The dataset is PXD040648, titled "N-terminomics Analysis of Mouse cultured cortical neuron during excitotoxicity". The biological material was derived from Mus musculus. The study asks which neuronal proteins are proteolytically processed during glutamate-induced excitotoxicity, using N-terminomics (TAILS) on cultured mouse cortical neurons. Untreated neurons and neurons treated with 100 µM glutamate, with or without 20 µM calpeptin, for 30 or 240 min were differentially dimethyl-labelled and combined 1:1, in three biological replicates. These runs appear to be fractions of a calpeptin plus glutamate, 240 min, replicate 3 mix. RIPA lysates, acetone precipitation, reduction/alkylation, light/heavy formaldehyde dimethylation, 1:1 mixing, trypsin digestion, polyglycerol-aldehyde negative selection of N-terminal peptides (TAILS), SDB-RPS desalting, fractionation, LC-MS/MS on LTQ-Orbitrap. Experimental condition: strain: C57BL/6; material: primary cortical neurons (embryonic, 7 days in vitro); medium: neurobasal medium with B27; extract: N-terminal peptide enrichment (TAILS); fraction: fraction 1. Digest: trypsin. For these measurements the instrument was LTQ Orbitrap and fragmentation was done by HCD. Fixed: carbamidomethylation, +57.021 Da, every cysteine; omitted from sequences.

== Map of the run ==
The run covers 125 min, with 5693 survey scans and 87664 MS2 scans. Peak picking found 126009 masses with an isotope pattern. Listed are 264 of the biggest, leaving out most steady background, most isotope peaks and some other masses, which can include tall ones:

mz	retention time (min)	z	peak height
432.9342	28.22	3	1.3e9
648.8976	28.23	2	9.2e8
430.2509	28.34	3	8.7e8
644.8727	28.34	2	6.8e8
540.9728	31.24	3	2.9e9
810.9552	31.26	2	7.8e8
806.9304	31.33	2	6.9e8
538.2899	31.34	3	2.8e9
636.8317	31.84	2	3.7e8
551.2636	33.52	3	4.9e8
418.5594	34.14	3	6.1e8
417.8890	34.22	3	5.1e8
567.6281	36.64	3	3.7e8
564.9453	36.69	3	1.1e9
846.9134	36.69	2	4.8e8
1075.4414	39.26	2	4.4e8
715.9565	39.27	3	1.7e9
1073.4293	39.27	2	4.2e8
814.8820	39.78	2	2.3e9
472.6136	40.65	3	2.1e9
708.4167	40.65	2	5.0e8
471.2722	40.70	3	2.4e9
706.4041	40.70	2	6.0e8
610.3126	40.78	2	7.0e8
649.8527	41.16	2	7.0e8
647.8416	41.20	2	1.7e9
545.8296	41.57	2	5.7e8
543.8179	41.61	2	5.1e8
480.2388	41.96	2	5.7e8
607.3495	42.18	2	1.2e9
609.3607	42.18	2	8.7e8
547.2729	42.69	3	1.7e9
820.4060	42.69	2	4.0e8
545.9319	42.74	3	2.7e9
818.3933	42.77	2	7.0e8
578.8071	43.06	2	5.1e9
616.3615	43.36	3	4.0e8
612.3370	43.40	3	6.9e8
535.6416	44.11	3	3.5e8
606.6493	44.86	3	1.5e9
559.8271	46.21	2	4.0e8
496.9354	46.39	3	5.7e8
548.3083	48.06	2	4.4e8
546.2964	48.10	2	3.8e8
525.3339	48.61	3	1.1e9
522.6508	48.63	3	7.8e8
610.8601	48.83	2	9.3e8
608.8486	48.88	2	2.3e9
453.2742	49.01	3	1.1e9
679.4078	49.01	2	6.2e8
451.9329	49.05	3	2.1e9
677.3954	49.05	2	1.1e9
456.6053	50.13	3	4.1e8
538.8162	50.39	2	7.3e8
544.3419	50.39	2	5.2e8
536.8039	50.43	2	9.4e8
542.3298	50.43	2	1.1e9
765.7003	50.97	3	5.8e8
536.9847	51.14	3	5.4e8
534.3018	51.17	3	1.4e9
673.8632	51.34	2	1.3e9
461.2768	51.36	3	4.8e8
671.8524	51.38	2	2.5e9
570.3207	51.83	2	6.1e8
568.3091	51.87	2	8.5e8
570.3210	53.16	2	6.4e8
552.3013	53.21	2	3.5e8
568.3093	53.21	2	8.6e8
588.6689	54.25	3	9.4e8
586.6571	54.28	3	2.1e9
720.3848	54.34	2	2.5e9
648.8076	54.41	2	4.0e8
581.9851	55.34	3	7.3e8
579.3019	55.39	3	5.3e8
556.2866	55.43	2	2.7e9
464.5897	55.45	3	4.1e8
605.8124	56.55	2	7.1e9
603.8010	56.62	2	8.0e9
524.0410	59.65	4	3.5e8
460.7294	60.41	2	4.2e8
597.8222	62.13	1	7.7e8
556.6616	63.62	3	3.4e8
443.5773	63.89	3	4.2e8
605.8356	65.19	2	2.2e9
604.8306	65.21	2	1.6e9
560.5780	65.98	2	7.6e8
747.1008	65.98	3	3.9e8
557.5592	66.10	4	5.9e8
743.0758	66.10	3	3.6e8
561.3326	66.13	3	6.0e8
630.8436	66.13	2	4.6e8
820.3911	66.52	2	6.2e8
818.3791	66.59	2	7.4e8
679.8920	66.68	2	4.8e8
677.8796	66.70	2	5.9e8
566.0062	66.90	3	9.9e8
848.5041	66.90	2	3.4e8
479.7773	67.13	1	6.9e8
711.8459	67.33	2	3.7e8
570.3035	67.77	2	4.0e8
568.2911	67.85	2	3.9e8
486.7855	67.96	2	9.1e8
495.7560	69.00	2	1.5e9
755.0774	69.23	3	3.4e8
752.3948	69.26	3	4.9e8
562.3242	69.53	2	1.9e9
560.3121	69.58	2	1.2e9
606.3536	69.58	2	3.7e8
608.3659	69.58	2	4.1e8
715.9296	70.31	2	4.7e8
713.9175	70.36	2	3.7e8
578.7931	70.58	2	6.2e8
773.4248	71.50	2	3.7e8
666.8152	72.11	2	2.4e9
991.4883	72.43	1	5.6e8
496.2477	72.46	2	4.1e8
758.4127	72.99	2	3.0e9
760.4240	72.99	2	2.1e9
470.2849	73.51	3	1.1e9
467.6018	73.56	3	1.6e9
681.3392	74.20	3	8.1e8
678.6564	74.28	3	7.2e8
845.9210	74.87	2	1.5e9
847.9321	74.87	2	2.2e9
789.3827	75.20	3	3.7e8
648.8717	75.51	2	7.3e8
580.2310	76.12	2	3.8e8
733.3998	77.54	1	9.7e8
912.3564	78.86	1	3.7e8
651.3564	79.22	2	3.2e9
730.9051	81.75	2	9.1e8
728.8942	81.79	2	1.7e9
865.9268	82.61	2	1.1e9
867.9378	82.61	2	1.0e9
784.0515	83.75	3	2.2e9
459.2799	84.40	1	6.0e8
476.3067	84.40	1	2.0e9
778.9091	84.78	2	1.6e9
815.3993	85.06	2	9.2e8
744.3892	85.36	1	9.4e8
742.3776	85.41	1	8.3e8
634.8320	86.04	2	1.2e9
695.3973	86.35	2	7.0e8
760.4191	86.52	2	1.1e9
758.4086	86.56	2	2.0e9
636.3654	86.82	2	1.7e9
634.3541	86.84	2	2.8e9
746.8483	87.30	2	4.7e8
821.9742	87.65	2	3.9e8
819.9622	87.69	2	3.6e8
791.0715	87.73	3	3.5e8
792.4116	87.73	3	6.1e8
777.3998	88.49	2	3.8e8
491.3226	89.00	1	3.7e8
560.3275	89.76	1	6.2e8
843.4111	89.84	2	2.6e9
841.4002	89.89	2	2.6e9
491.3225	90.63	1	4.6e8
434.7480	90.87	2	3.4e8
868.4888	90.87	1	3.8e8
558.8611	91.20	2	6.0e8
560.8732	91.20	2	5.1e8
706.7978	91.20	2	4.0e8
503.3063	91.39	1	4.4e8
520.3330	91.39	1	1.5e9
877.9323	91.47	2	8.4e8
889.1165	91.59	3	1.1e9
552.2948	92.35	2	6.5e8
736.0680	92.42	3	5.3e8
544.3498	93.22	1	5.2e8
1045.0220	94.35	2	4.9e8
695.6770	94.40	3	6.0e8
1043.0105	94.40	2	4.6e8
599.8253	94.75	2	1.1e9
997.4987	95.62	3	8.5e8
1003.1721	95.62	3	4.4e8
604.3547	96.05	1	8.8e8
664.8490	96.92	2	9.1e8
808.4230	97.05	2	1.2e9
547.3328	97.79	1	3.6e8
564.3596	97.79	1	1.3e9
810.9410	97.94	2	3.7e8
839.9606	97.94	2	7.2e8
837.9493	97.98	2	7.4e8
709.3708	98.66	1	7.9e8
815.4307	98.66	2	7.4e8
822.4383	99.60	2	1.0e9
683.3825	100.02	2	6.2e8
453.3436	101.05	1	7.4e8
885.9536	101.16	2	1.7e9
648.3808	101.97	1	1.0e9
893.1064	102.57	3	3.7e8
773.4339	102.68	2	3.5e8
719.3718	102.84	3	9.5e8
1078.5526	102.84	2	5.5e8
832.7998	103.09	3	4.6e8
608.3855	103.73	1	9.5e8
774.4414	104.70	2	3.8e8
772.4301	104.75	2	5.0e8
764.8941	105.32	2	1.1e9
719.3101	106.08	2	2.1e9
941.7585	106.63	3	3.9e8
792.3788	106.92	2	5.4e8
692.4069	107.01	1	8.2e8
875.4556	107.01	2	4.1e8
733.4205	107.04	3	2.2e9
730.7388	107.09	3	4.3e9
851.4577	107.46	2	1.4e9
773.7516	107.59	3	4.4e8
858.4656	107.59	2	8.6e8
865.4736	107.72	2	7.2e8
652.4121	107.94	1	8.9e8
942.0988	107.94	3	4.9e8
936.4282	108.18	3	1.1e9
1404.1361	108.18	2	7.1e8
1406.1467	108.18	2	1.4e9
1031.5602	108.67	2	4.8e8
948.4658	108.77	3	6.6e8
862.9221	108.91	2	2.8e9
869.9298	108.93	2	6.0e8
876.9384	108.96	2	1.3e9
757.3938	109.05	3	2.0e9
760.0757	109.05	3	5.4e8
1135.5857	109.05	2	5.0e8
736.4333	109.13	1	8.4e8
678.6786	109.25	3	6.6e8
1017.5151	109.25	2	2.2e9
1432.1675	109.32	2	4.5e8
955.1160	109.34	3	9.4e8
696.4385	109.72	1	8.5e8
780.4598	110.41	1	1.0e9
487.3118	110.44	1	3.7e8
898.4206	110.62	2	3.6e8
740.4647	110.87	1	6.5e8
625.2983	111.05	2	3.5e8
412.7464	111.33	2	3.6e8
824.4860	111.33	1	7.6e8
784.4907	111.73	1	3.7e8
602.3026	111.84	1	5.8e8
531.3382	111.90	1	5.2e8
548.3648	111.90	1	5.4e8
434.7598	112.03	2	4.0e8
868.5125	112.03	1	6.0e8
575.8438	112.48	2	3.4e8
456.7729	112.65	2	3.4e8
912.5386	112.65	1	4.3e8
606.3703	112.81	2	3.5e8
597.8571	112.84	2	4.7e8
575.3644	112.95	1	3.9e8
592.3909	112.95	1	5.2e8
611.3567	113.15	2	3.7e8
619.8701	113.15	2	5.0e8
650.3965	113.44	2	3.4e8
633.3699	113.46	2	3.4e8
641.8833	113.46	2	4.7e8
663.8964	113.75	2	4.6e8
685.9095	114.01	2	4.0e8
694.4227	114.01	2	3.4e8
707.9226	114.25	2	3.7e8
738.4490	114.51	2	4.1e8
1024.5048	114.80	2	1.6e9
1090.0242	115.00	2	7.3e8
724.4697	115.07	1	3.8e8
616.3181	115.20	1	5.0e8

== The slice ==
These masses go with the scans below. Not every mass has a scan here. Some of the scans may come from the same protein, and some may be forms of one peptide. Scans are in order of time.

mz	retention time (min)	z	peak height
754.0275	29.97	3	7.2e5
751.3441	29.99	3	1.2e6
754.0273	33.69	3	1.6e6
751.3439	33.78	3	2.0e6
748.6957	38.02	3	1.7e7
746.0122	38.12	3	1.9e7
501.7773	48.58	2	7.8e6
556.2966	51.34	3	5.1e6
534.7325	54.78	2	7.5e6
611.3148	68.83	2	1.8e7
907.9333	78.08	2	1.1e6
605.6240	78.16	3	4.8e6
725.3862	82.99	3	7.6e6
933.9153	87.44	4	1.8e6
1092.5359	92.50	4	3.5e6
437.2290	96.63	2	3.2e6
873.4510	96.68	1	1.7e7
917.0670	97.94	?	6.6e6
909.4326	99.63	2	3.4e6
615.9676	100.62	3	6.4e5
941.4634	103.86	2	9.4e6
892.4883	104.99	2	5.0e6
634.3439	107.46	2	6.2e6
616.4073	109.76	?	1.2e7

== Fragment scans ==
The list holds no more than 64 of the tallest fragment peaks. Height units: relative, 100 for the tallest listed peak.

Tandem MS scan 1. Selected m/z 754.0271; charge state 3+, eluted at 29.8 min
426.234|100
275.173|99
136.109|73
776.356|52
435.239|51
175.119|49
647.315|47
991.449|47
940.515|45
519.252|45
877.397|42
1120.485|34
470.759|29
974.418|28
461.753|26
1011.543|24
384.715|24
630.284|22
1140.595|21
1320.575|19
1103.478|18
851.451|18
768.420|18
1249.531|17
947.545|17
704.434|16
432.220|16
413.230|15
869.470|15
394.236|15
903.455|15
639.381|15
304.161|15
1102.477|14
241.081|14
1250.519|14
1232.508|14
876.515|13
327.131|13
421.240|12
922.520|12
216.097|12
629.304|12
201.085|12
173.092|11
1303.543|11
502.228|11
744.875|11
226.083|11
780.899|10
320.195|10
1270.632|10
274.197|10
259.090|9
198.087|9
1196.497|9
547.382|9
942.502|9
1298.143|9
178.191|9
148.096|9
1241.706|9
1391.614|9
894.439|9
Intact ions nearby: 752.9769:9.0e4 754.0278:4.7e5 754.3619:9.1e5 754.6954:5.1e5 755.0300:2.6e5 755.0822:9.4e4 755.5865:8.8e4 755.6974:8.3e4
Top hit: [+32.0564]-MK[+32.0564]PAM[+15.9949]ETAAEENTEQSQER (55%); else [+32.0564]-M[+15.9949]K[+32.0564]PAMETAAEENTEQSQER (30%)
Matched peaks (top candidate): 136.109 a1 | 173.092 int(TA) | 175.119 y1 | 198.087 int(NT-H2O) | 201.085 int(AE) | 216.097 int(NT) | 241.081 int(EE-H2O) | 259.090 int(EE) | 304.161 y2 | 320.195 b5 2+ | 384.715 b6 2+ | 426.234 b7-H2O 2+ | 432.220 y3 | 435.239 b7 2+ | 461.753 b8-H2O 2+ | 470.759 b8 2+ | 502.228 y4-NH3 | 519.252 y4 | 629.304 y5-H2O | 630.284 y5-NH3 | 639.381 b5 | 647.315 y5 | 768.420 b6 | 776.356 y6 | 851.451 b7-H2O | 869.470 b7 | 876.515 b8-CH4SO | 877.397 y7 | 940.515 b8 | 947.545 b9-CH4SO | 974.418 y8-NH3 | 991.449 y8 | 1011.543 b9 | 1102.477 y9-H2O | 1103.478 y9-NH3 | 1120.485 y9 | 1140.595 b10 | 1232.508 y10-NH3 | 1249.531 y10 | 1303.543 y11-NH3 | 1320.575 y11 | 1391.614 y12

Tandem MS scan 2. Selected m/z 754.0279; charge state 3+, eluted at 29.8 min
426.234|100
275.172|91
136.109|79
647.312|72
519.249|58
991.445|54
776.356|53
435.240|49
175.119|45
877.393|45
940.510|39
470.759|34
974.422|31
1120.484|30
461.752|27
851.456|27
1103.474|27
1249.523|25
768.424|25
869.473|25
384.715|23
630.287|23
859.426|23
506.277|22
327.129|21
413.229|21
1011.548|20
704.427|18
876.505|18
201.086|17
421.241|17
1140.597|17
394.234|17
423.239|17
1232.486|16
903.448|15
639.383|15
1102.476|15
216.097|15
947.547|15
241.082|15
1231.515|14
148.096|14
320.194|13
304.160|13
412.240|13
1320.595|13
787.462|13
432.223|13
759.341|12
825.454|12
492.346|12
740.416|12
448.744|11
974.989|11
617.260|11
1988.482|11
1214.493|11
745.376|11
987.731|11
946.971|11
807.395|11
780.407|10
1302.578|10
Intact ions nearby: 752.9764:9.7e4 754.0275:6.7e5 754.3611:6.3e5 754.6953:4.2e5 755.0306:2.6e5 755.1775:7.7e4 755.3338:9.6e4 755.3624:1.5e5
Top hit: [+32.0564]-MK[+32.0564]PAM[+15.9949]ETAAEENTEQSQER (90%)
Matched peaks: 136.109 a1 | 175.119 y1 | 201.086 int(AE) | 216.097 int(NT) | 304.160 y2 | 320.194 b5 2+ | 384.715 b6 2+ | 426.234 b7-H2O 2+ | 432.223 y3 | 435.240 b7 2+ | 461.752 b8-H2O 2+ | 470.759 b8 2+ | 492.346 b4 | 506.277 b9 2+ | 519.249 y4 | 617.260 int(PAM[+15.9949]ETA) | 630.287 y5-NH3 | 639.383 b5 | 647.312 y5 | 704.427 b6-CH4SO | 768.424 b6 | 776.356 y6 | 807.395 b14 2+ | 851.456 b7-H2O | 869.473 b7 | 877.393 y7 | 940.510 b8 | 947.547 b9-CH4SO | 974.422 y8-NH3 | 991.445 y8 | 1011.548 b9 | 1102.476 y9-H2O | 1103.474 y9-NH3 | 1120.484 y9 | 1140.597 b10 | 1231.515 y10-H2O | 1249.523 y10

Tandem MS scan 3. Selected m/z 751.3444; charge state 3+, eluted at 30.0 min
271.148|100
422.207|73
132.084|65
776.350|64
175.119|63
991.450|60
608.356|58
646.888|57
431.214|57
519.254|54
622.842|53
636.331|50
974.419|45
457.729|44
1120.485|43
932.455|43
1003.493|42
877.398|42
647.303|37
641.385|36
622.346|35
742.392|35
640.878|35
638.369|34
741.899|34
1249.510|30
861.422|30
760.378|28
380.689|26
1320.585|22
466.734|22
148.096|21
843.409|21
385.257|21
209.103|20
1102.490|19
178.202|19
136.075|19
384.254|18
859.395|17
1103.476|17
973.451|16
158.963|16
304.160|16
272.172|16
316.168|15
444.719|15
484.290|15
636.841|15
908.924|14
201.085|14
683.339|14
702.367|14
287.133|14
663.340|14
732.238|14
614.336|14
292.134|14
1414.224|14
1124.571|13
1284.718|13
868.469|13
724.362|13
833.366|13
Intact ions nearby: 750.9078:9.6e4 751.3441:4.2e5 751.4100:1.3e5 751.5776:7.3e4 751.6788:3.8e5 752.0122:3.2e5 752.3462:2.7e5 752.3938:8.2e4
Relative to scan 2, the neutral mass is about 8.05 Da lighter. Shared peaks include scan 2's y2, y4, y5, y6, y7, y8, y9 and y10. Moved by the same mass, divided by the ion's charge: that scan's b4 to 484.290, b5 2+ to 316.168, b6 to 760.378, b6 2+ to 380.689, b7 to 861.422.
Top hit: [+28.0313]-MK[+28.0313]PAM[+15.9949]ETAAEENTEQSQER (85%); else [+28.0313]-M[+15.9949]K[+28.0313]PAMETAAEENTEQSQER (5%)
Matched peaks (top candidate): 132.084 a1 | 175.119 y1 | 201.085 int(AE) | 287.133 y2-NH3 | 304.160 y2 | 316.168 b5 2+ | 380.689 b6 2+ | 385.257 a3 | 422.207 b7-H2O 2+ | 431.214 b7 2+ | 457.729 b8-H2O 2+ | 466.734 b8 2+ | 484.290 b4 | 519.254 y4 | 647.303 y5 | 760.378 b6 | 776.350 y6 | 843.409 b7-H2O | 859.395 y7-H2O | 861.422 b7 | 877.398 y7 | 932.455 b8 | 974.419 y8-NH3 | 991.450 y8 | 1003.493 b9 | 1102.490 y9-H2O | 1103.476 y9-NH3 | 1120.485 y9 | 1249.510 y10 | 1320.585 y11

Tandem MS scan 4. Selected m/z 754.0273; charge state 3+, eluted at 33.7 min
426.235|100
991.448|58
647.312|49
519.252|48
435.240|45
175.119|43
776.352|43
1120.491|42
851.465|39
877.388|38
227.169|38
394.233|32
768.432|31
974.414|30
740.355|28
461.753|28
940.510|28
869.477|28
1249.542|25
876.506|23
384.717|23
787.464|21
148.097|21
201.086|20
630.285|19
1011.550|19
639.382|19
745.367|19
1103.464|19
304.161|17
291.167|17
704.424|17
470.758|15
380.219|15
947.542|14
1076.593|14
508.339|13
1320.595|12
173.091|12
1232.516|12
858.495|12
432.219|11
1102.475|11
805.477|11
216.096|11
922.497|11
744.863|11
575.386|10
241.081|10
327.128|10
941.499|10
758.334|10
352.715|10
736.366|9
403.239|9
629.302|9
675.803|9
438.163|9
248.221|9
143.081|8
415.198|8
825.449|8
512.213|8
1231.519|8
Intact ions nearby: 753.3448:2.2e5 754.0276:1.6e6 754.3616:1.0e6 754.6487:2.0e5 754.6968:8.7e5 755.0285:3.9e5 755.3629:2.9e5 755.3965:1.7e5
The same precursor as scan 2, but 4 min later. A modification may sit on another residue here, which would move the fragments between the two sites. Recurring here: that scan's y3, y4, y5, y6, y7, y8, y9 and y10.
Top hit: [+32.0564]-M[+15.9949]K[+32.0564]PAMETAAEENTEQSQER (75%); else [+32.0564]-MK[+32.0564]PAM[+15.9949]ETAAEENTEQSQER (10%)
Matched peaks (top candidate): 143.081 int(AA) | 173.091 int(TA) | 175.119 y1 | 201.086 int(AE) | 216.096 int(NT) | 304.161 y2 | 384.717 b6 2+ | 415.198 y3-NH3 | 426.235 b7-H2O 2+ | 432.219 y3 | 435.240 b7 2+ | 461.753 b8-H2O 2+ | 470.758 b8 2+ | 508.339 b4 | 519.252 y4 | 575.386 b5-CH4SO | 629.302 y5-H2O | 630.285 y5-NH3 | 639.382 b5 | 647.312 y5 | 704.424 b6-CH4SO | 758.334 y6-H2O | 768.432 b6 | 776.352 y6 | 805.477 b7-CH4SO | 851.465 b7-H2O | 869.477 b7 | 876.506 b8-CH4SO | 877.388 y7 | 922.497 b8-H2O | 940.510 b8 | 947.542 b9-CH4SO | 974.414 y8-NH3 | 991.448 y8 | 1011.550 b9 | 1076.593 b10-CH4SO | 1102.475 y9-H2O | 1103.464 y9-NH3 | 1120.491 y9 | 1231.519 y10-H2O | 1232.516 y10-NH3 | 1249.542 y10

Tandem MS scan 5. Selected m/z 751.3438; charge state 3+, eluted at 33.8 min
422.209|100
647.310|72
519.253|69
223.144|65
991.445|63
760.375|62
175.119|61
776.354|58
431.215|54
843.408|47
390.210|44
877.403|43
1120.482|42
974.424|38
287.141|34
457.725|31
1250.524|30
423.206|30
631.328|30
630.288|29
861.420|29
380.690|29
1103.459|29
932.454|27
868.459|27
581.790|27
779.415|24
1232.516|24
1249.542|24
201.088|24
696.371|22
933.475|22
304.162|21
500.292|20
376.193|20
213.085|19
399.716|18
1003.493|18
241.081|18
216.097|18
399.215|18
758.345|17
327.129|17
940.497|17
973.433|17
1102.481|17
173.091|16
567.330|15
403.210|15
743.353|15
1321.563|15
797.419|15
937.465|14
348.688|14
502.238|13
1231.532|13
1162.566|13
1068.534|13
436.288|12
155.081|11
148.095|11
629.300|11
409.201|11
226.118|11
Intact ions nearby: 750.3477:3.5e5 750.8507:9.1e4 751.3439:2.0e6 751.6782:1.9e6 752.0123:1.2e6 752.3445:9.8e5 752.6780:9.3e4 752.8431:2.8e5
The same precursor as scan 3, but 4 min later. A modification may sit on another residue here, which would move the fragments between the two sites. Recurring here: scan 3's y1, y2, y4, y5, y6, y7, y8 and y9.
Top hit: [+28.0313]-M[+15.9949]K[+28.0313]PAMETAAEENTEQSQER (80%); else [+28.0313]-MK[+28.0313]PAM[+15.9949]ETAAEENTEQSQER (10%)
Matched peaks (top candidate): 155.081 int(TA-H2O) | 173.091 int(TA) | 175.119 y1 | 201.088 int(AE) | 216.097 int(NT) | 304.162 y2 | 380.690 b6 2+ | 422.209 b7-H2O 2+ | 431.215 b7 2+ | 457.725 b8-H2O 2+ | 500.292 b4 | 519.253 y4 | 567.330 b5-CH4SO | 629.300 y5-H2O | 630.288 y5-NH3 | 631.328 b5 | 647.310 y5 | 696.371 b6-CH4SO | 743.353 b6-NH3 | 758.345 y6-H2O | 760.375 b6 | 776.354 y6 | 797.419 b7-CH4SO | 843.408 b7-H2O | 861.420 b7 | 868.459 b8-CH4SO | 877.403 y7 | 932.454 b8 | 973.433 y8-H2O | 974.424 y8-NH3 | 991.445 y8 | 1003.493 b9 | 1068.534 b10-CH4SO | 1102.481 y9-H2O | 1103.459 y9-NH3 | 1120.482 y9 | 1249.542 y10

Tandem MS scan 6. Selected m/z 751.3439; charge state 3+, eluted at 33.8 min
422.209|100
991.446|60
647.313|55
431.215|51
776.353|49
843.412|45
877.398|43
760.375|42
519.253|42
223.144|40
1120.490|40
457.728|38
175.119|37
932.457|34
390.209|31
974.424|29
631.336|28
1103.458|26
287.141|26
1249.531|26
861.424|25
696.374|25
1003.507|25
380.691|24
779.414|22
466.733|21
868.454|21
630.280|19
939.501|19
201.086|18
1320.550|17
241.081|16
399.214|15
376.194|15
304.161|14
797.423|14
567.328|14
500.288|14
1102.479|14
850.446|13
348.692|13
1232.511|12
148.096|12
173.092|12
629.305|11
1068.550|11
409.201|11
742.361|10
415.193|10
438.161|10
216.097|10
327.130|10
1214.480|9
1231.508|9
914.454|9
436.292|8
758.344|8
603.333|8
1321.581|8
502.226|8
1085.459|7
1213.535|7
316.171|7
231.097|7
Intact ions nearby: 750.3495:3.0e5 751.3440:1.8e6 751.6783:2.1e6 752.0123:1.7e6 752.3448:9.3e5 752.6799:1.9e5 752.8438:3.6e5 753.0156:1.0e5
Same precursor as scan 3, but 4 min later. A modification may sit on another residue here, which would move the fragments between the two sites. The peaks in common include scan 3's y2, y4, y5, y6, y7, y8, y9 and y10.
Top hit: [+28.0313]-M[+15.9949]K[+28.0313]PAMETAAEENTEQSQER (80%); else [+28.0313]-MK[+28.0313]PAM[+15.9949]ETAAEENTEQSQER (10%)
Matched peaks (top candidate): 173.092 int(TA) | 175.119 y1 | 201.086 int(AE) | 216.097 int(NT) | 231.097 int(ET) | 304.161 y2 | 316.171 b5 2+ | 380.691 b6 2+ | 415.193 y3-NH3 | 422.209 b7-H2O 2+ | 431.215 b7 2+ | 436.292 b4-CH4SO | 457.728 b8-H2O 2+ | 466.733 b8 2+ | 500.288 b4 | 502.226 y4-NH3 | 519.253 y4 | 603.333 a5 | 629.305 y5-H2O | 630.280 y5-NH3 | 631.336 b5 | 647.313 y5 | 696.374 b6-CH4SO | 742.361 b6-H2O | 758.344 y6-H2O | 760.375 b6 | 776.353 y6 | 797.423 b7-CH4SO | 843.412 b7-H2O | 861.424 b7 | 877.398 y7 | 914.454 b8-H2O | 932.457 b8 | 939.501 b9-CH4SO | 974.424 y8-NH3 | 991.446 y8 | 1003.507 b9 | 1102.479 y9-H2O | 1103.458 y9-NH3 | 1120.490 y9 | 1231.508 y10-H2O | 1232.511 y10-NH3 | 1249.531 y10 | 1320.550 y11

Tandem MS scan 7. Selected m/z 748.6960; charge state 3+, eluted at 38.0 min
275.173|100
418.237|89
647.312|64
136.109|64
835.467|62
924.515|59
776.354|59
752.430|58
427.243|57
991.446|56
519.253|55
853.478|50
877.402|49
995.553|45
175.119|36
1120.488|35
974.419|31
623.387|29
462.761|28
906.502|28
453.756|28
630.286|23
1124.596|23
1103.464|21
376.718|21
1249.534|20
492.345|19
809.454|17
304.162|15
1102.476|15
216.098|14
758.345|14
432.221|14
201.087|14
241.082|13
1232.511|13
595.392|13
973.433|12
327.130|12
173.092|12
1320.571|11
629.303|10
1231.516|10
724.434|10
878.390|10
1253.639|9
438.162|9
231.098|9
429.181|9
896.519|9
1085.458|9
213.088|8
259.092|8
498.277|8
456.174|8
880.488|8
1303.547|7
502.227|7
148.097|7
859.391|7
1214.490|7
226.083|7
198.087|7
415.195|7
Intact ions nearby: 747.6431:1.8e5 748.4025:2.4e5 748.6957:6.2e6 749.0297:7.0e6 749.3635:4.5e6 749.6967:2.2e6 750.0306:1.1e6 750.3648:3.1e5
Against scan 2, the neutral mass is about 16.00 Da lighter. Shared peaks include scan 2's y3, y4, y5, y6, y7, y8, y9 and y10. Shifted by that mass, divided by the ion's charge: scan 2's b5 to 623.387, b6 to 752.430, b6 2+ to 376.718, b7 to 853.478, b7 2+ to 427.243.
Top hit: [+32.0564]-MK[+32.0564]PAMETAAEENTEQSQER (90%)
Matched peaks: 136.109 a1 | 173.092 int(TA) | 175.119 y1 | 198.087 int(NT-H2O) | 201.087 int(AE) | 213.088 int(ET-H2O) | 216.098 int(NT) | 231.098 int(ET) | 241.082 int(EE-H2O) | 259.092 int(EE) | 304.162 y2 | 376.718 b6 2+ | 415.195 y3-NH3 | 418.237 b7-H2O 2+ | 427.243 b7 2+ | 429.181 int(PAME) | 432.221 y3 | 453.756 b8-H2O 2+ | 462.761 b8 2+ | 492.345 b4 | 498.277 b9 2+ | 502.227 y4-NH3 | 519.253 y4 | 595.392 a5 | 623.387 b5 | 629.303 y5-H2O | 630.286 y5-NH3 | 647.312 y5 | 724.434 a6 | 752.430 b6 | 758.345 y6-H2O | 776.354 y6 | 835.467 b7-H2O | 853.478 b7 | 859.391 y7-H2O | 877.402 y7 | 896.519 a8 | 906.502 b8-H2O | 924.515 b8 | 973.433 y8-H2O | 974.419 y8-NH3 | 991.446 y8 | 995.553 b9 | 1102.476 y9-H2O | 1103.464 y9-NH3 | 1120.488 y9 | 1124.596 b10 | 1231.516 y10-H2O | 1232.511 y10-NH3 | 1249.534 y10 | 1253.639 b11 | 1303.547 y11-NH3 | 1320.571 y11

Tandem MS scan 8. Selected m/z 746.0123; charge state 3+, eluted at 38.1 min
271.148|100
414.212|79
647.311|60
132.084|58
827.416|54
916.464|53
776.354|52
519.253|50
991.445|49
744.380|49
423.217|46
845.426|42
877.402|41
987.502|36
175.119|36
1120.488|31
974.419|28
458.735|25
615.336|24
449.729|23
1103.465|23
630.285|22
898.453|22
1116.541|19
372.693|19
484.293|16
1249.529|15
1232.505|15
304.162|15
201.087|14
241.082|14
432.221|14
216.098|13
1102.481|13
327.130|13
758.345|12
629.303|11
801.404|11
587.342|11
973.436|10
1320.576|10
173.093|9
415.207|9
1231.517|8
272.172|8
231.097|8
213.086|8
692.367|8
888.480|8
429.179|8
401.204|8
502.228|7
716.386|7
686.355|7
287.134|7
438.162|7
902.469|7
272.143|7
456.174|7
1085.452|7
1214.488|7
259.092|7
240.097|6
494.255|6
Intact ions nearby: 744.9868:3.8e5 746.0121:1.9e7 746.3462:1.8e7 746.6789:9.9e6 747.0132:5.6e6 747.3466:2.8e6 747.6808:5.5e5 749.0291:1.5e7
Against scan 3, this peptide measures about 16.00 Da lighter. Shared peaks include that scan's y4, y5, y6, y7, y8, y9, y10 and y11. Shifted by that mass, divided by the ion's charge: that scan's b6 to 744.380, b6 2+ to 372.693, b7 to 845.426, b7 2+ to 423.217, b8 to 916.464.
Top hit: [+28.0313]-MK[+28.0313]PAMETAAEENTEQSQER (90%)
Matched peaks: 132.084 a1 | 173.093 int(TA) | 175.119 y1 | 201.087 int(AE) | 213.086 int(ET-H2O) | 216.098 int(NT) | 231.097 int(ET) | 241.082 int(EE-H2O) | 259.092 int(EE) | 287.134 y2-NH3 | 304.162 y2 | 372.693 b6 2+ | 414.212 y3-H2O | 423.217 b7 2+ | 429.179 int(PAME) | 432.221 y3 | 449.729 b8-H2O 2+ | 458.735 b8 2+ | 484.293 b4 | 494.255 b9 2+ | 502.228 y4-NH3 | 519.253 y4 | 587.342 a5 | 615.336 b5 | 629.303 y5-H2O | 630.285 y5-NH3 | 647.311 y5 | 716.386 a6 | 744.380 b6 | 758.345 y6-H2O | 776.354 y6 | 827.416 b7-H2O | 845.426 b7 | 877.402 y7 | 898.453 b8-H2O | 916.464 b8 | 973.436 y8-H2O | 974.419 y8-NH3 | 987.502 b9 | 991.445 y8 | 1102.481 y9-H2O | 1103.465 y9-NH3 | 1116.541 b10 | 1120.488 y9 | 1231.517 y10-H2O | 1232.505 y10-NH3 | 1249.529 y10 | 1320.576 y11

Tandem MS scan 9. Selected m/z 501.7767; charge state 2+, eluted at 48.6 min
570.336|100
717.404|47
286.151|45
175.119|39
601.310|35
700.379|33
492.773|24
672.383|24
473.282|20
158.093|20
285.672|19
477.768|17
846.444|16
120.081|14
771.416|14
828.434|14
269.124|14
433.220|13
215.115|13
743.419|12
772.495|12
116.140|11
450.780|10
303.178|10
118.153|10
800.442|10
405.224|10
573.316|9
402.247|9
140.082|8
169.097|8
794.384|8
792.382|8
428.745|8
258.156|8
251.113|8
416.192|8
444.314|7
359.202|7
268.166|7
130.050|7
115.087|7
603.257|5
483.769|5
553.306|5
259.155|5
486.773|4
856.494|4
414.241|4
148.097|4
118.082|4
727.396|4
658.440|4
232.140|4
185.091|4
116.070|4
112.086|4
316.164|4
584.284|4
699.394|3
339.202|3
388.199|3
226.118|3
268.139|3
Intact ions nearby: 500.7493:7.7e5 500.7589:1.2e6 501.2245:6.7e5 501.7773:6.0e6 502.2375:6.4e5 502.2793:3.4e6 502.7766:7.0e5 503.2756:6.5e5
Top hit: [+42.0106]-SRFPAVAGR (99%)
Matched peaks: 112.086 R-NH3 immonium | 120.081 F immonium | 130.050 b1 | 158.093 y1-NH3 | 169.097 int(PA) | 175.119 y1 | 215.115 y2-NH3 | 232.140 y2 | 258.156 a2 | 268.139 b2-H2O | 268.166 int(PAV) | 269.124 b2-NH3 | 285.672 y6 2+ | 286.151 b2 | 303.178 y3 | 316.164 int(FPA) | 339.202 int(PAVA) | 359.202 y7 2+ | 402.247 y4 | 405.224 a3 | 416.192 b3-NH3 | 428.745 y8-NH3 2+ | 433.220 b3 | 473.282 y5 | 492.773 p-H2O 2+ | 553.306 y6-NH3 | 570.336 y6 | 573.316 a5 | 584.284 b5-NH3 | 601.310 b5 | 672.383 a6 | 700.379 b6 | 717.404 y7 | 743.419 a7 | 771.416 b7 | 800.442 a8 | 828.434 b8

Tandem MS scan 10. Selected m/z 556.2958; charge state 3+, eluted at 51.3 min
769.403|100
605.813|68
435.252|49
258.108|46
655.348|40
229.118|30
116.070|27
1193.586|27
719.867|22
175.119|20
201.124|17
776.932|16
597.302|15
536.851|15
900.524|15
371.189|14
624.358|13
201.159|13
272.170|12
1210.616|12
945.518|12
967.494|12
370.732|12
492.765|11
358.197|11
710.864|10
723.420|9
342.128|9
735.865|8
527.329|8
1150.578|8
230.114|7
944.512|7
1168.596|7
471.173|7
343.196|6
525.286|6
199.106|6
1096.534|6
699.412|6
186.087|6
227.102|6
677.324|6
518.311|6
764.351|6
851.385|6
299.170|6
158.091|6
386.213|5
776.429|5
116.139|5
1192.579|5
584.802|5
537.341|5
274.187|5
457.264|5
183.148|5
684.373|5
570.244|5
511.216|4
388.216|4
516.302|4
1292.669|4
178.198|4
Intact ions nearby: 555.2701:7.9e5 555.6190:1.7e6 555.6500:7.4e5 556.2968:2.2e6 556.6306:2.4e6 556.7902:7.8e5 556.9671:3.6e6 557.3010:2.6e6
Top hit: [+28.0313]-TVEVPEDEVVRNPR (90%)
Matched peaks: 158.091 y1-NH3 | 175.119 y1 | 199.106 int(PE-CO) | 201.124 int(VE-CO) | 201.159 a2 | 227.102 int(PE) | 229.118 int(VE) | 272.170 y2 | 342.128 int(PED) | 358.197 b3 | 370.732 y6 2+ | 386.213 y3 | 435.252 y7 2+ | 457.264 b4 | 471.173 int(PEDE) | 492.765 y8 2+ | 525.286 y4-NH3 | 570.244 int(PEDEV) | 597.302 y10-NH3 2+ | 605.813 y10 2+ | 624.358 y5-NH3 | 655.348 y11 2+ | 710.864 y12-H2O 2+ | 719.867 y12 2+ | 723.420 y6-NH3 | 769.403 y13 2+ | 967.494 y8-NH3 | 1096.534 y9-NH3 | 1193.586 y10-NH3 | 1210.616 y10 | 1292.669 y11-NH3

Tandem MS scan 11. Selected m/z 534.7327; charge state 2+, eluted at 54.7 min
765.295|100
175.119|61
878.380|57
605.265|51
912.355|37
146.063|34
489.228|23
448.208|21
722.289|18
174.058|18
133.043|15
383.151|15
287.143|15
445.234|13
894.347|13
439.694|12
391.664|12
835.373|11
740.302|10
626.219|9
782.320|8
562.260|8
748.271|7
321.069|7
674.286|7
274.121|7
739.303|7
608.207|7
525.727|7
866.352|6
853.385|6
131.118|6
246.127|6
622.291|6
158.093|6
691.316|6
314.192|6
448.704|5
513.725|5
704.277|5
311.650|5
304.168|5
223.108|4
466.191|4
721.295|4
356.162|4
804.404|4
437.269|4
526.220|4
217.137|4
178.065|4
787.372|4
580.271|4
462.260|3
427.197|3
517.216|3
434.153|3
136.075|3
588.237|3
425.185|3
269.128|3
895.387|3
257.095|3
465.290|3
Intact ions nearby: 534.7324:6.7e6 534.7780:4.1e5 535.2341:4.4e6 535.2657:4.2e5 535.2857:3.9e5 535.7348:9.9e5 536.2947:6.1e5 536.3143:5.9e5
Top hit: [+42.0106]-MLCCMRR (99%)
Matched peaks: 133.043 C(cam) immonium | 146.063 a1 | 158.093 y1-NH3 | 174.058 b1 | 175.119 y1 | 246.127 int(LC-CO) | 274.121 int(LC) | 287.143 b2 | 311.650 y4 2+ | 314.192 y2-NH3 | 321.069 int(CC) | 383.151 y5-NH3 2+ | 391.664 y5 2+ | 434.153 int(LCC) | 439.694 y6-NH3 2+ | 445.234 y3-NH3 | 448.208 y6 2+ | 462.260 y3 | 525.727 p-H2O 2+ | 526.220 p-NH3 2+ | 605.265 y4-NH3 | 608.207 int(CCMR) | 622.291 y4 | 765.295 y5-NH3 | 782.320 y5 | 866.352 a6 | 878.380 y6-NH3 | 894.347 b6

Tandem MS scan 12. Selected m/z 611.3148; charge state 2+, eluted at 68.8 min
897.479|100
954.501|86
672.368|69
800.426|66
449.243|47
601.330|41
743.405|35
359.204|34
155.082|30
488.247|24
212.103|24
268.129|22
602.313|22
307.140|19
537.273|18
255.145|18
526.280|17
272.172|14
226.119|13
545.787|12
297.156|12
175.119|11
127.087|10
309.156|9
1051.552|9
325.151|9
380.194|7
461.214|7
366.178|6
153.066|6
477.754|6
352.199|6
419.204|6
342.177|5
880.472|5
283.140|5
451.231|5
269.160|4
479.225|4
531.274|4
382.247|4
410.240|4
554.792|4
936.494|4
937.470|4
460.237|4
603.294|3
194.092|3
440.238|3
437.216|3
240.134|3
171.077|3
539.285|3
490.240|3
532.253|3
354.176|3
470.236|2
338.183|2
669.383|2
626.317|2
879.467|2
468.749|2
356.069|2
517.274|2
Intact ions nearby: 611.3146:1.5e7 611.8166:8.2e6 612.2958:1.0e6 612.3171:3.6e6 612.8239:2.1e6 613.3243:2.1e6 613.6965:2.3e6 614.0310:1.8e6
Top hit: [+42.0106]-AGPGPGAALESPR (99%)
Matched peaks: 127.087 int(GP-CO) | 153.066 b2-H2O | 155.082 int(GP) | 171.077 b2 | 175.119 y1 | 212.103 int(GPG) | 226.119 int(PGA) | 240.134 a3 | 255.145 y2-NH3 | 268.129 b3 | 272.172 y2 | 283.140 int(GPGA) | 297.156 a4 | 307.140 b4-H2O | 309.156 int(GPGP) | 325.151 b4 | 342.177 y3-NH3 | 359.204 y3 | 380.194 int(PGPGA) | 410.240 int(PGAAL) | 440.238 y9-H2O 2+ | 449.243 y9 2+ | 451.231 a6 | 461.214 b6-H2O | 468.749 y10-H2O 2+ | 470.236 y4-H2O | 477.754 y10 2+ | 479.225 b6 | 488.247 y4 | 517.274 y11-H2O 2+ | 526.280 y11 2+ | 532.253 b7-H2O | 539.285 int(PGAALE) | 545.787 y12-H2O 2+ | 554.792 y12 2+ | 601.330 y5 | 602.313 p-H2O 2+ | 603.294 b8-H2O | 672.368 y6 | 743.405 y7 | 800.426 y8 | 879.467 y9-H2O | 897.479 y9 | 936.494 y10-H2O | 937.470 y10-NH3 | 954.501 y10 | 1051.552 y11

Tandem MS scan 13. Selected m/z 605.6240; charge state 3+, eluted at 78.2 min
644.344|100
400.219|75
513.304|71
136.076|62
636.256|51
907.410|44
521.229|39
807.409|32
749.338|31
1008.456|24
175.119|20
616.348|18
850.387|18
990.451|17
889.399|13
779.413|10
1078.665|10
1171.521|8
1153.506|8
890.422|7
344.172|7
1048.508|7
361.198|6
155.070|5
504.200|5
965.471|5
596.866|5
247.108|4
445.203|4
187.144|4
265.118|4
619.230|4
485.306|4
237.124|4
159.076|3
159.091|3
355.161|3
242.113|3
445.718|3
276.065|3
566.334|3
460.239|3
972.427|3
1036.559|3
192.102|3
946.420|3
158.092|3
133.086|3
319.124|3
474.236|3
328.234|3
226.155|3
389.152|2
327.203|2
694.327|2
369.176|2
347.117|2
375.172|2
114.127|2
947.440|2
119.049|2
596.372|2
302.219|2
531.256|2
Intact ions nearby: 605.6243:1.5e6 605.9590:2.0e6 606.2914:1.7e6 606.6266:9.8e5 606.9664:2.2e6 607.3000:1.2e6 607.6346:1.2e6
Top hit: K[+28.0313]GADIMYTGTLDCWR (85%)
Matched peaks: 136.076 Y immonium | 158.092 y1-NH3 | 159.076 int(TG) | 159.091 W immonium | 175.119 y1 | 192.102 b4-NH3 2+ | 237.124 int(YT-CO) | 247.108 int(YT-H2O) | 265.118 int(YT) | 276.065 int(DC) | 319.124 int(CW-CO) | 344.172 y2-NH3 | 347.117 int(CW) | 361.198 y2 | 375.172 y5 2+ | 389.152 int(LDC) | 400.219 b4 | 445.203 y7-H2O 2+ | 474.236 b9-H2O 2+ | 485.306 a5 | 504.200 y3-NH3 | 513.304 b5 | 521.229 y3 | 616.348 a6 | 619.230 y4-NH3 | 636.256 y4 | 644.344 b6 | 749.338 y5 | 779.413 a7 | 807.409 b7 | 850.387 y6 | 889.399 y7-H2O | 907.410 y7 | 965.471 b9 | 990.451 y8-H2O | 1008.456 y8 | 1048.508 b10-H2O | 1153.506 y9-H2O | 1171.521 y9

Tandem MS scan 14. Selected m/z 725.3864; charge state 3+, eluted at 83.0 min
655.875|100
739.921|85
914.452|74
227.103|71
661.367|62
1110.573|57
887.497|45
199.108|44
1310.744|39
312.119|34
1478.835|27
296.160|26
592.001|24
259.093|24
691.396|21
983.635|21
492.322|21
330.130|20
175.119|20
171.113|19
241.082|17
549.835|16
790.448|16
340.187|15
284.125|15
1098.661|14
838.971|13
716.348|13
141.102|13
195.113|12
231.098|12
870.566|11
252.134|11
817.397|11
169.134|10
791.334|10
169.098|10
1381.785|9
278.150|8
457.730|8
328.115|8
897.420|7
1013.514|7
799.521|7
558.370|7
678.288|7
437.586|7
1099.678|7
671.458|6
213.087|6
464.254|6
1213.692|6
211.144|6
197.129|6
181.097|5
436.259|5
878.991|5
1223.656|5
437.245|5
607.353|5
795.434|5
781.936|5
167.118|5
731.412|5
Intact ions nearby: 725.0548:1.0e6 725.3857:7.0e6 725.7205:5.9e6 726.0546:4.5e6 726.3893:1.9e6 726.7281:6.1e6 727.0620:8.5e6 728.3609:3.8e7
Top hit: EEAAPPTPAPDDLAQLK[+28.0313]NLR (85%)
Matched peaks: 141.102 int(AP-CO) | 167.118 int(PP-CO) | 169.098 int(AP) | 171.113 int(PT-CO) | 175.119 y1 | 181.097 int(PT-H2O) | 195.113 int(PP) | 199.108 int(PT) | 213.087 int(PD) | 231.098 a2 | 241.082 b2-H2O | 259.093 b2 | 278.150 int(PPT-H2O) | 284.125 int(APD) | 296.160 int(PPT) | 312.119 b3-H2O | 328.115 int(PDD) | 330.130 b3 | 464.254 int(PPTPA) | 492.322 y8 2+ | 549.835 y9 2+ | 558.370 y4 | 607.353 y10 2+ | 655.875 y11 2+ | 671.458 y5 | 691.396 y12 2+ | 731.412 y13-NH3 2+ | 739.921 y13 2+ | 781.936 y14-NH3 2+ | 790.448 y14 2+ | 799.521 y6 | 838.971 y15 2+ | 878.991 y16-NH3 2+ | 887.497 y16 2+ | 983.635 y8 | 1098.661 y9 | 1213.692 y10 | 1310.744 y11 | 1381.785 y12 | 1478.835 y13

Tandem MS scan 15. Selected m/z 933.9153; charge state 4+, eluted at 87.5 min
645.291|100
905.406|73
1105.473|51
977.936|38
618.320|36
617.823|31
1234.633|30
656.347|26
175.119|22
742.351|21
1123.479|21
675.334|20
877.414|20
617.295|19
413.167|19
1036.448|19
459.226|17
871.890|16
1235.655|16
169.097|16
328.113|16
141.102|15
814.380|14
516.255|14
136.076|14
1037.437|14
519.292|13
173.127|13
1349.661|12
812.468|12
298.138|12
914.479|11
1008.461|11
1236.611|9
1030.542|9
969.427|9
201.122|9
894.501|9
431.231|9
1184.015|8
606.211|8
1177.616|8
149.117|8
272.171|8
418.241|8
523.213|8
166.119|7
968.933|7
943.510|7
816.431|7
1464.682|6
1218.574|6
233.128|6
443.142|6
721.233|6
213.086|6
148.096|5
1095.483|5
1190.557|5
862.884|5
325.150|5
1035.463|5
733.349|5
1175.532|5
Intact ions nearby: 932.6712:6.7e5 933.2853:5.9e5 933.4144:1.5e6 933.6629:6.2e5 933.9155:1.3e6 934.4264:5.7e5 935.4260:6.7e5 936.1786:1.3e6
Top hit: [+28.0313]-M[+15.9949]EK[+28.0313]GEPYMSIQPAEDPDDYDDGFSMK[+28.0313]HTATAR (65%); else [+28.0313]-MEK[+28.0313]GEPYM[+15.9949]SIQPAEDPDDYDDGFSMK[+28.0313]HTATAR (25%)
Matched peaks (top candidate): 136.076 Y immonium | 175.119 y1 | 298.138 int(PAE) | 328.113 int(DPD) | 413.167 int(PAED) | 418.241 y4 | 443.142 int(DPDD) | 519.292 y5 | 617.823 y11 2+ | 618.320 y11 2+ iso1 | 656.347 y6 | 675.334 y12 2+ | 721.233 int(PDDYDD) | 812.468 y7 | 814.380 y14 2+ | 862.884 y15-H2O 2+ | 871.890 y15 2+ | 943.510 y8 | 968.933 y17-H2O 2+ | 969.427 y17-NH3 2+ | 977.936 y17 2+ | 1030.542 y9 | 1035.463 y18 2+ | 1177.616 y10 | 1184.015 y21 2+ | 1234.633 y11 | 1349.661 y12 | 1464.682 y13

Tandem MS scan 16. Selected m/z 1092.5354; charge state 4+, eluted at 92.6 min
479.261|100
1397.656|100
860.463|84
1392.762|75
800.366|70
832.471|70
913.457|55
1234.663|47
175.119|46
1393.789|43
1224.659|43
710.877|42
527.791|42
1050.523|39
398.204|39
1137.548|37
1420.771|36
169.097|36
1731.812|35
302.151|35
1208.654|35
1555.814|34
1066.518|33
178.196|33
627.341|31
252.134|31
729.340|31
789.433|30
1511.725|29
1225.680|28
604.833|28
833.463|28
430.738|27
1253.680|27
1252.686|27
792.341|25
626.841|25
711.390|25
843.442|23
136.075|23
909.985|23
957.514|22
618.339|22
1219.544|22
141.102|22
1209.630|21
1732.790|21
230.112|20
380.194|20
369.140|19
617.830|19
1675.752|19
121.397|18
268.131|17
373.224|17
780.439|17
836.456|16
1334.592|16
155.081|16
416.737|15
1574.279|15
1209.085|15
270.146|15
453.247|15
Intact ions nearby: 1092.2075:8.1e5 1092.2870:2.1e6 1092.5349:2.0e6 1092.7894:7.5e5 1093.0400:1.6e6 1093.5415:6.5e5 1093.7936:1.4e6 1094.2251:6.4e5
Top hit: [+28.0313]-SK[+28.0313]RPSYAPPPTPAPATQM[+15.9949]PSTPGFVGYNPYSHLAYNNYR (40%)
Matched peaks: 136.075 Y immonium | 175.119 y1 | 270.146 int(TPA) | 302.151 int(PGF) | 729.340 y5 | 800.366 y6 | 913.457 y7 | 1050.523 y8 | 1066.518 y18 2+ | 1137.548 y9 | 1209.085 y21 2+ | 1397.656 y11 | 1511.725 y12 | 1731.812 y14

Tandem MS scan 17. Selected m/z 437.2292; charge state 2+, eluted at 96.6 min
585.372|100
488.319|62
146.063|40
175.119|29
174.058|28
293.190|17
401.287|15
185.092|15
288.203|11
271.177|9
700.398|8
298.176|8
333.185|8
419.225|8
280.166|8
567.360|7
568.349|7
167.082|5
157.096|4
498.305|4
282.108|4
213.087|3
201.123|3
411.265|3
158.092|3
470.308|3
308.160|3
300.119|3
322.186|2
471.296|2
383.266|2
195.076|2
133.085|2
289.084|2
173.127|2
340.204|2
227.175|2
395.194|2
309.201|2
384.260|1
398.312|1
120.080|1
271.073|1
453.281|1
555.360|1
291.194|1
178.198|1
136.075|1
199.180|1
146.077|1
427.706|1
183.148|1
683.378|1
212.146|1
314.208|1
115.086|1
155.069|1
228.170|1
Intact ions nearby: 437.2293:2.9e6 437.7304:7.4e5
Top hit: [+42.0106]-MDPSLLR (99%)
Matched peaks: 146.063 a1 | 157.096 int(PS-CO) | 158.092 y1-NH3 | 167.082 int(PS-H2O) | 173.127 int(SL-CO) | 174.058 b1 | 175.119 y1 | 185.092 int(PS) | 199.180 int(LL-CO) | 201.123 int(SL) | 213.087 int(DP) | 227.175 int(LL) | 271.073 b2-H2O | 271.177 y2-NH3 | 280.166 int(PSL-H2O) | 282.108 int(DPS-H2O) | 288.203 y2 | 289.084 b2 | 293.190 y5 2+ | 298.176 int(PSL) | 300.119 int(DPS) | 314.208 int(SLL) | 384.260 y3-NH3 | 401.287 y3 | 470.308 y4-H2O | 471.296 y4-NH3 | 488.319 y4 | 567.360 y5-H2O | 568.349 y5-NH3 | 585.372 y5 | 683.378 y6-NH3 | 700.398 y6

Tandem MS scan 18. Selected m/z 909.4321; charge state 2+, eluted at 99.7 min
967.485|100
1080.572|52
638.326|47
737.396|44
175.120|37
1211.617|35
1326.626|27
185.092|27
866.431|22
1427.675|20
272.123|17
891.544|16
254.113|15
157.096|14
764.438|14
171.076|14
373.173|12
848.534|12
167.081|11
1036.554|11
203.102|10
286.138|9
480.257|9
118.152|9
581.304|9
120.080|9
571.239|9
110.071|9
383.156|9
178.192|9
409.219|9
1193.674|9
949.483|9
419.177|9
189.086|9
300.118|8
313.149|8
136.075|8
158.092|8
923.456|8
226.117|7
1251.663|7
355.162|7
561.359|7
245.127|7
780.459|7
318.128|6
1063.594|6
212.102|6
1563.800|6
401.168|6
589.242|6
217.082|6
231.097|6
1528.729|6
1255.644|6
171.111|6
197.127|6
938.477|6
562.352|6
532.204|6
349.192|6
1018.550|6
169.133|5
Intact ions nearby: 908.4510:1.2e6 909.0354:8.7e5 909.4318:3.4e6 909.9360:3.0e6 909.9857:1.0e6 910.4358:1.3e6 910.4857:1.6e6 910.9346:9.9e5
Top hit: STTTTDMITEVGTAFSR (99%)
Matched peaks: 120.080 F immonium | 157.096 int(VG) | 158.092 y1-NH3 | 171.076 b2-H2O | 175.120 y1 | 185.092 int(TT-H2O) | 189.086 b2 | 203.102 int(TT) | 217.082 int(TD) | 231.097 int(TE) | 245.127 y2-NH3 | 272.123 b3-H2O | 286.138 int(EVG) | 300.118 int(TTD-H2O) | 318.128 int(TTD) | 373.173 b4-H2O | 409.219 y3 | 419.177 int(TTTD) | 480.257 y4 | 581.304 y5 | 589.242 b6-H2O | 638.326 y6 | 737.396 y7 | 866.431 y8 | 949.483 y9-H2O | 967.485 y9 | 1080.572 y10 | 1211.617 y11 | 1326.626 y12 | 1427.675 y13 | 1528.729 y14

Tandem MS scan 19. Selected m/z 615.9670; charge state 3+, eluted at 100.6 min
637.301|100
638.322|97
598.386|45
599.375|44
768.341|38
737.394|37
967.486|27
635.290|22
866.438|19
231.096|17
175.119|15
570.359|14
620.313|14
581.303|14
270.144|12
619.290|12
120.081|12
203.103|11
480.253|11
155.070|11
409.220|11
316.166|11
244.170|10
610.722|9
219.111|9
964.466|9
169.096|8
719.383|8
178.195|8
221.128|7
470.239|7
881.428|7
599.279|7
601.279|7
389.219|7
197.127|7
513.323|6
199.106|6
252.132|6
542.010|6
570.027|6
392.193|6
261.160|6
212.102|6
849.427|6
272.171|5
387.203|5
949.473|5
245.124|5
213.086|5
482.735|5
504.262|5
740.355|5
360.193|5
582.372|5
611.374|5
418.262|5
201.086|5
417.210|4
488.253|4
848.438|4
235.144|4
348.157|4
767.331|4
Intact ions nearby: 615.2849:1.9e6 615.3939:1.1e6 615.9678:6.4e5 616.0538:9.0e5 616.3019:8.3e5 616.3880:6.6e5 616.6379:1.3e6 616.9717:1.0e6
Against scan 18, this peptide measures about 28.03 Da heavier. The peaks in common include scan 18's y1, y3, y4, y5, y6, y7, y8 and y9.
Top hit: [+28.0313]-STTTTDMITEVGTAFSR (90%)
Matched peaks: 120.081 F immonium | 175.119 y1 | 199.106 b2-H2O | 245.124 y2-NH3 | 360.193 y7-H2O 2+ | 392.193 y3-NH3 | 409.220 y3 | 480.253 y4 | 581.303 y5 | 620.313 y6-H2O | 635.290 b6 | 638.322 y6 | 719.383 y7-H2O | 737.394 y7 | 866.438 y8 | 949.473 y9-H2O | 967.486 y9

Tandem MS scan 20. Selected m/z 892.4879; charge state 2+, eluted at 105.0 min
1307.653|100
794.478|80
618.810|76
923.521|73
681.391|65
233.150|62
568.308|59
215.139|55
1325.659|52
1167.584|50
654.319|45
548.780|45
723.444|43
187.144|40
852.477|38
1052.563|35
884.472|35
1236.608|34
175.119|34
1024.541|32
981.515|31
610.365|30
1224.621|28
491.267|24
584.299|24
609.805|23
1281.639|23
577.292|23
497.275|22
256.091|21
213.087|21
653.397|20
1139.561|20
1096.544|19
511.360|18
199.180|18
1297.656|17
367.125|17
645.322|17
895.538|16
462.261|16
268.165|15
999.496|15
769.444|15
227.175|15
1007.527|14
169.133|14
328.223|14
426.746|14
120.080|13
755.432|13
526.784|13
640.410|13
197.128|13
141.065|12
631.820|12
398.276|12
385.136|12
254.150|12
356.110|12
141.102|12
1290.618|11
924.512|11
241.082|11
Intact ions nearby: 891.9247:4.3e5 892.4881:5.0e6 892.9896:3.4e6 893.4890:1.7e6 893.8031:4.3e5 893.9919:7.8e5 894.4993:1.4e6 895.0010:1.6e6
Top hit: APDQK[+28.0313]LLEEDGTIITL (55%)
Matched peaks: 141.102 a2 | 199.180 int(LL-CO) | 213.087 int(PD) | 215.139 y2-H2O | 227.175 int(LL) | 233.150 y2 | 328.223 y3-H2O | 398.276 int(QK[+28.0313]L) | 462.261 b8 2+ | 497.275 int(PDQK[+28.0313]) | 511.360 int(QK[+28.0313]LL) | 526.784 b9 2+ | 568.308 b5 | 584.299 b10 2+ | 653.397 a6 | 681.391 b6 | 723.444 int(PDQK[+28.0313]LL) | 794.478 b7 | 923.521 b8 | 1052.563 b9 | 1167.584 b10 | 1224.621 b11 | 1297.656 a12 | 1307.653 b12-H2O | 1325.659 b12

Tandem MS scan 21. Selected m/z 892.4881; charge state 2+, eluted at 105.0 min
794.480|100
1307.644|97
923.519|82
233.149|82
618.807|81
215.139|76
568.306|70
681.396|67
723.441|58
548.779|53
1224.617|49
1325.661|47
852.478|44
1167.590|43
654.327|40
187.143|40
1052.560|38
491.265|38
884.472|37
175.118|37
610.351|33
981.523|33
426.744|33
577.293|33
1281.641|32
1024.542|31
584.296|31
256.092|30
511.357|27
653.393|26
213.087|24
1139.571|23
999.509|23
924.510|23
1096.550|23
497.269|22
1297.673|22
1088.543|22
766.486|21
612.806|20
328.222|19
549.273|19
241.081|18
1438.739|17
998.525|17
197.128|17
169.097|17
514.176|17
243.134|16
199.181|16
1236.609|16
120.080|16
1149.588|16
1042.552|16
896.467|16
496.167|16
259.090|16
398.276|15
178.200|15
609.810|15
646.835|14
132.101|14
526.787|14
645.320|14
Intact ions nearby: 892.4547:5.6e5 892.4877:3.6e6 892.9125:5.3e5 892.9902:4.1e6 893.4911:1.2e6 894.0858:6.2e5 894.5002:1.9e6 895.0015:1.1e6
Top hit: APDQK[+28.0313]LLEEDGTIITL (85%)
Matched peaks: 132.101 y1 | 169.097 b2 | 213.087 int(PD) | 215.139 y2-H2O | 233.149 y2 | 241.081 int(EE-H2O) | 243.134 int(LE) | 259.090 int(EE) | 328.222 y3-H2O | 398.276 int(QK[+28.0313]L) | 497.269 int(PDQK[+28.0313]) | 511.357 int(QK[+28.0313]LL) | 526.787 b9 2+ | 568.306 b5 | 584.296 b10 2+ | 610.351 int(PDQK[+28.0313]L) | 612.806 b11 2+ | 653.393 a6 | 654.327 b12-H2O 2+ | 681.396 b6 | 723.441 int(PDQK[+28.0313]LL) | 766.486 a7 | 794.480 b7 | 923.519 b8 | 1052.560 b9 | 1149.588 b10-H2O | 1167.590 b10 | 1224.617 b11 | 1307.644 b12-H2O | 1325.661 b12 | 1438.739 b13

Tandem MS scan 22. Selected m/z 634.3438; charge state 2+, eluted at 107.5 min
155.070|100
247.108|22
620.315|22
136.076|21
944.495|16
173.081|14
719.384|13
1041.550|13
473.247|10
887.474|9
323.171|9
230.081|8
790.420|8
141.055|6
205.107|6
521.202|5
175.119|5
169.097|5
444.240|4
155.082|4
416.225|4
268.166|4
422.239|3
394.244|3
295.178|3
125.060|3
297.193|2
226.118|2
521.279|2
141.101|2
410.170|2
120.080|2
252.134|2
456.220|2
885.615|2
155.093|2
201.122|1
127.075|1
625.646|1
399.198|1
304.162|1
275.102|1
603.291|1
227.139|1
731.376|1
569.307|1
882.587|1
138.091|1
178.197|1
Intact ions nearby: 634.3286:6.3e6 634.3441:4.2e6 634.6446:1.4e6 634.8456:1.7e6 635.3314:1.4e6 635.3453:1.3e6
Top hit: [+42.0106]-ALPGPAVFGPGSR (99%)
Matched peaks: 120.080 F immonium | 175.119 y1 | 226.118 int(GPA) | 227.139 b2 | 252.134 int(PGP) | 268.166 int(LPG) | 323.171 int(PGPA) | 399.198 y4-NH3 | 416.225 y4 | 422.239 int(PGPAV) | 444.240 y9 2+ | 456.220 y5-NH3 | 473.247 y5 | 521.279 y11 2+ | 569.307 y12-NH3 2+ | 603.291 y6-NH3 | 620.315 y6 | 719.384 y7 | 790.420 y8 | 887.474 y9 | 944.495 y10 | 1041.550 y11

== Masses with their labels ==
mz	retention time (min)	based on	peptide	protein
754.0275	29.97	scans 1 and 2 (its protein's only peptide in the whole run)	[+32.0564]-MK[+32.0564]PAM[+15.9949]ETAAEENTEQSQER	Gpm6b (rests on one peptide)
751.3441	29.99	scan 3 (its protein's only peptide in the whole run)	[+28.0313]-MK[+28.0313]PAM[+15.9949]ETAAEENTEQSQER (site uncertain)	Gpm6b (rests on one peptide)
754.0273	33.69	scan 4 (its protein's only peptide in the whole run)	[+32.0564]-M[+15.9949]K[+32.0564]PAMETAAEENTEQSQER (site uncertain)	Gpm6b (rests on one peptide)
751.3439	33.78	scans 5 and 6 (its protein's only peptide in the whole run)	[+28.0313]-M[+15.9949]K[+28.0313]PAMETAAEENTEQSQER (site uncertain)	Gpm6b (rests on one peptide)
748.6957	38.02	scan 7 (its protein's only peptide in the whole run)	[+32.0564]-MK[+32.0564]PAMETAAEENTEQSQER	Gpm6b (rests on one peptide)
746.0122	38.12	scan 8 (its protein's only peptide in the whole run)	[+28.0313]-MK[+28.0313]PAMETAAEENTEQSQER	Gpm6b (rests on one peptide)
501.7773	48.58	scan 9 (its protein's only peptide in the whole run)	[+42.0106]-SRFPAVAGR	Dhx40 (rests on one peptide)
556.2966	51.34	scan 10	[+28.0313]-TVEVPEDEVVRNPR	Mtdh
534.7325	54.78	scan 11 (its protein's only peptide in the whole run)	[+42.0106]-MLCCMRR	Gap43 (rests on one peptide)
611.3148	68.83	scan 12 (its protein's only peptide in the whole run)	[+42.0106]-AGPGPGAALESPR	Hectd3 (rests on one peptide)
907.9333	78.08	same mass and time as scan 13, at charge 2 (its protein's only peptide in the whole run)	K[+28.0313]GADIMYTGTLDCWR	Slc25a4 (rests on one peptide)
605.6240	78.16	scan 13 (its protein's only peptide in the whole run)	K[+28.0313]GADIMYTGTLDCWR	Slc25a4 (rests on one peptide)
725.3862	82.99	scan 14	EEAAPPTPAPDDLAQLK[+28.0313]NLR	Mtdh
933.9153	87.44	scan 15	[+28.0313]-M[+15.9949]EK[+28.0313]GEPYMSIQPAEDPDDYDDGFSMK[+28.0313]HTATAR (site uncertain)	Smarce1
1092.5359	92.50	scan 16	[+28.0313]-SK[+28.0313]RPSYAPPPTPAPATQM[+15.9949]PSTPGFVGYNPYSHLAYNNYR (only a guess)	Smarce1, if the peptide is right
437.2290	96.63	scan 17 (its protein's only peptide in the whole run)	[+42.0106]-MDPSLLR	Gtf2e2 (rests on one peptide)
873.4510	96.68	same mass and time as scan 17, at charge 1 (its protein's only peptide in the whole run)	[+42.0106]-MDPSLLR	Gtf2e2 (rests on one peptide)
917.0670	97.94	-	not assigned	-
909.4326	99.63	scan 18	STTTTDMITEVGTAFSR	Naxd
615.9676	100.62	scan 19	[+28.0313]-STTTTDMITEVGTAFSR	Naxd
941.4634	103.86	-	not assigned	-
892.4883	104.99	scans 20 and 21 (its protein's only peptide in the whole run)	APDQK[+28.0313]LLEEDGTIITL	Pard6b (rests on one peptide)
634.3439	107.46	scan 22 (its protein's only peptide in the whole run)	[+42.0106]-ALPGPAVFGPGSR	Dennd6a (rests on one peptide)
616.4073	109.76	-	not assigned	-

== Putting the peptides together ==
- Scans 10 and 14: 2 peptides of Protein LYRIC (Mtdh, Q80WJ7). These scans cover residues 90-109 and 131-144 of its 579 residues.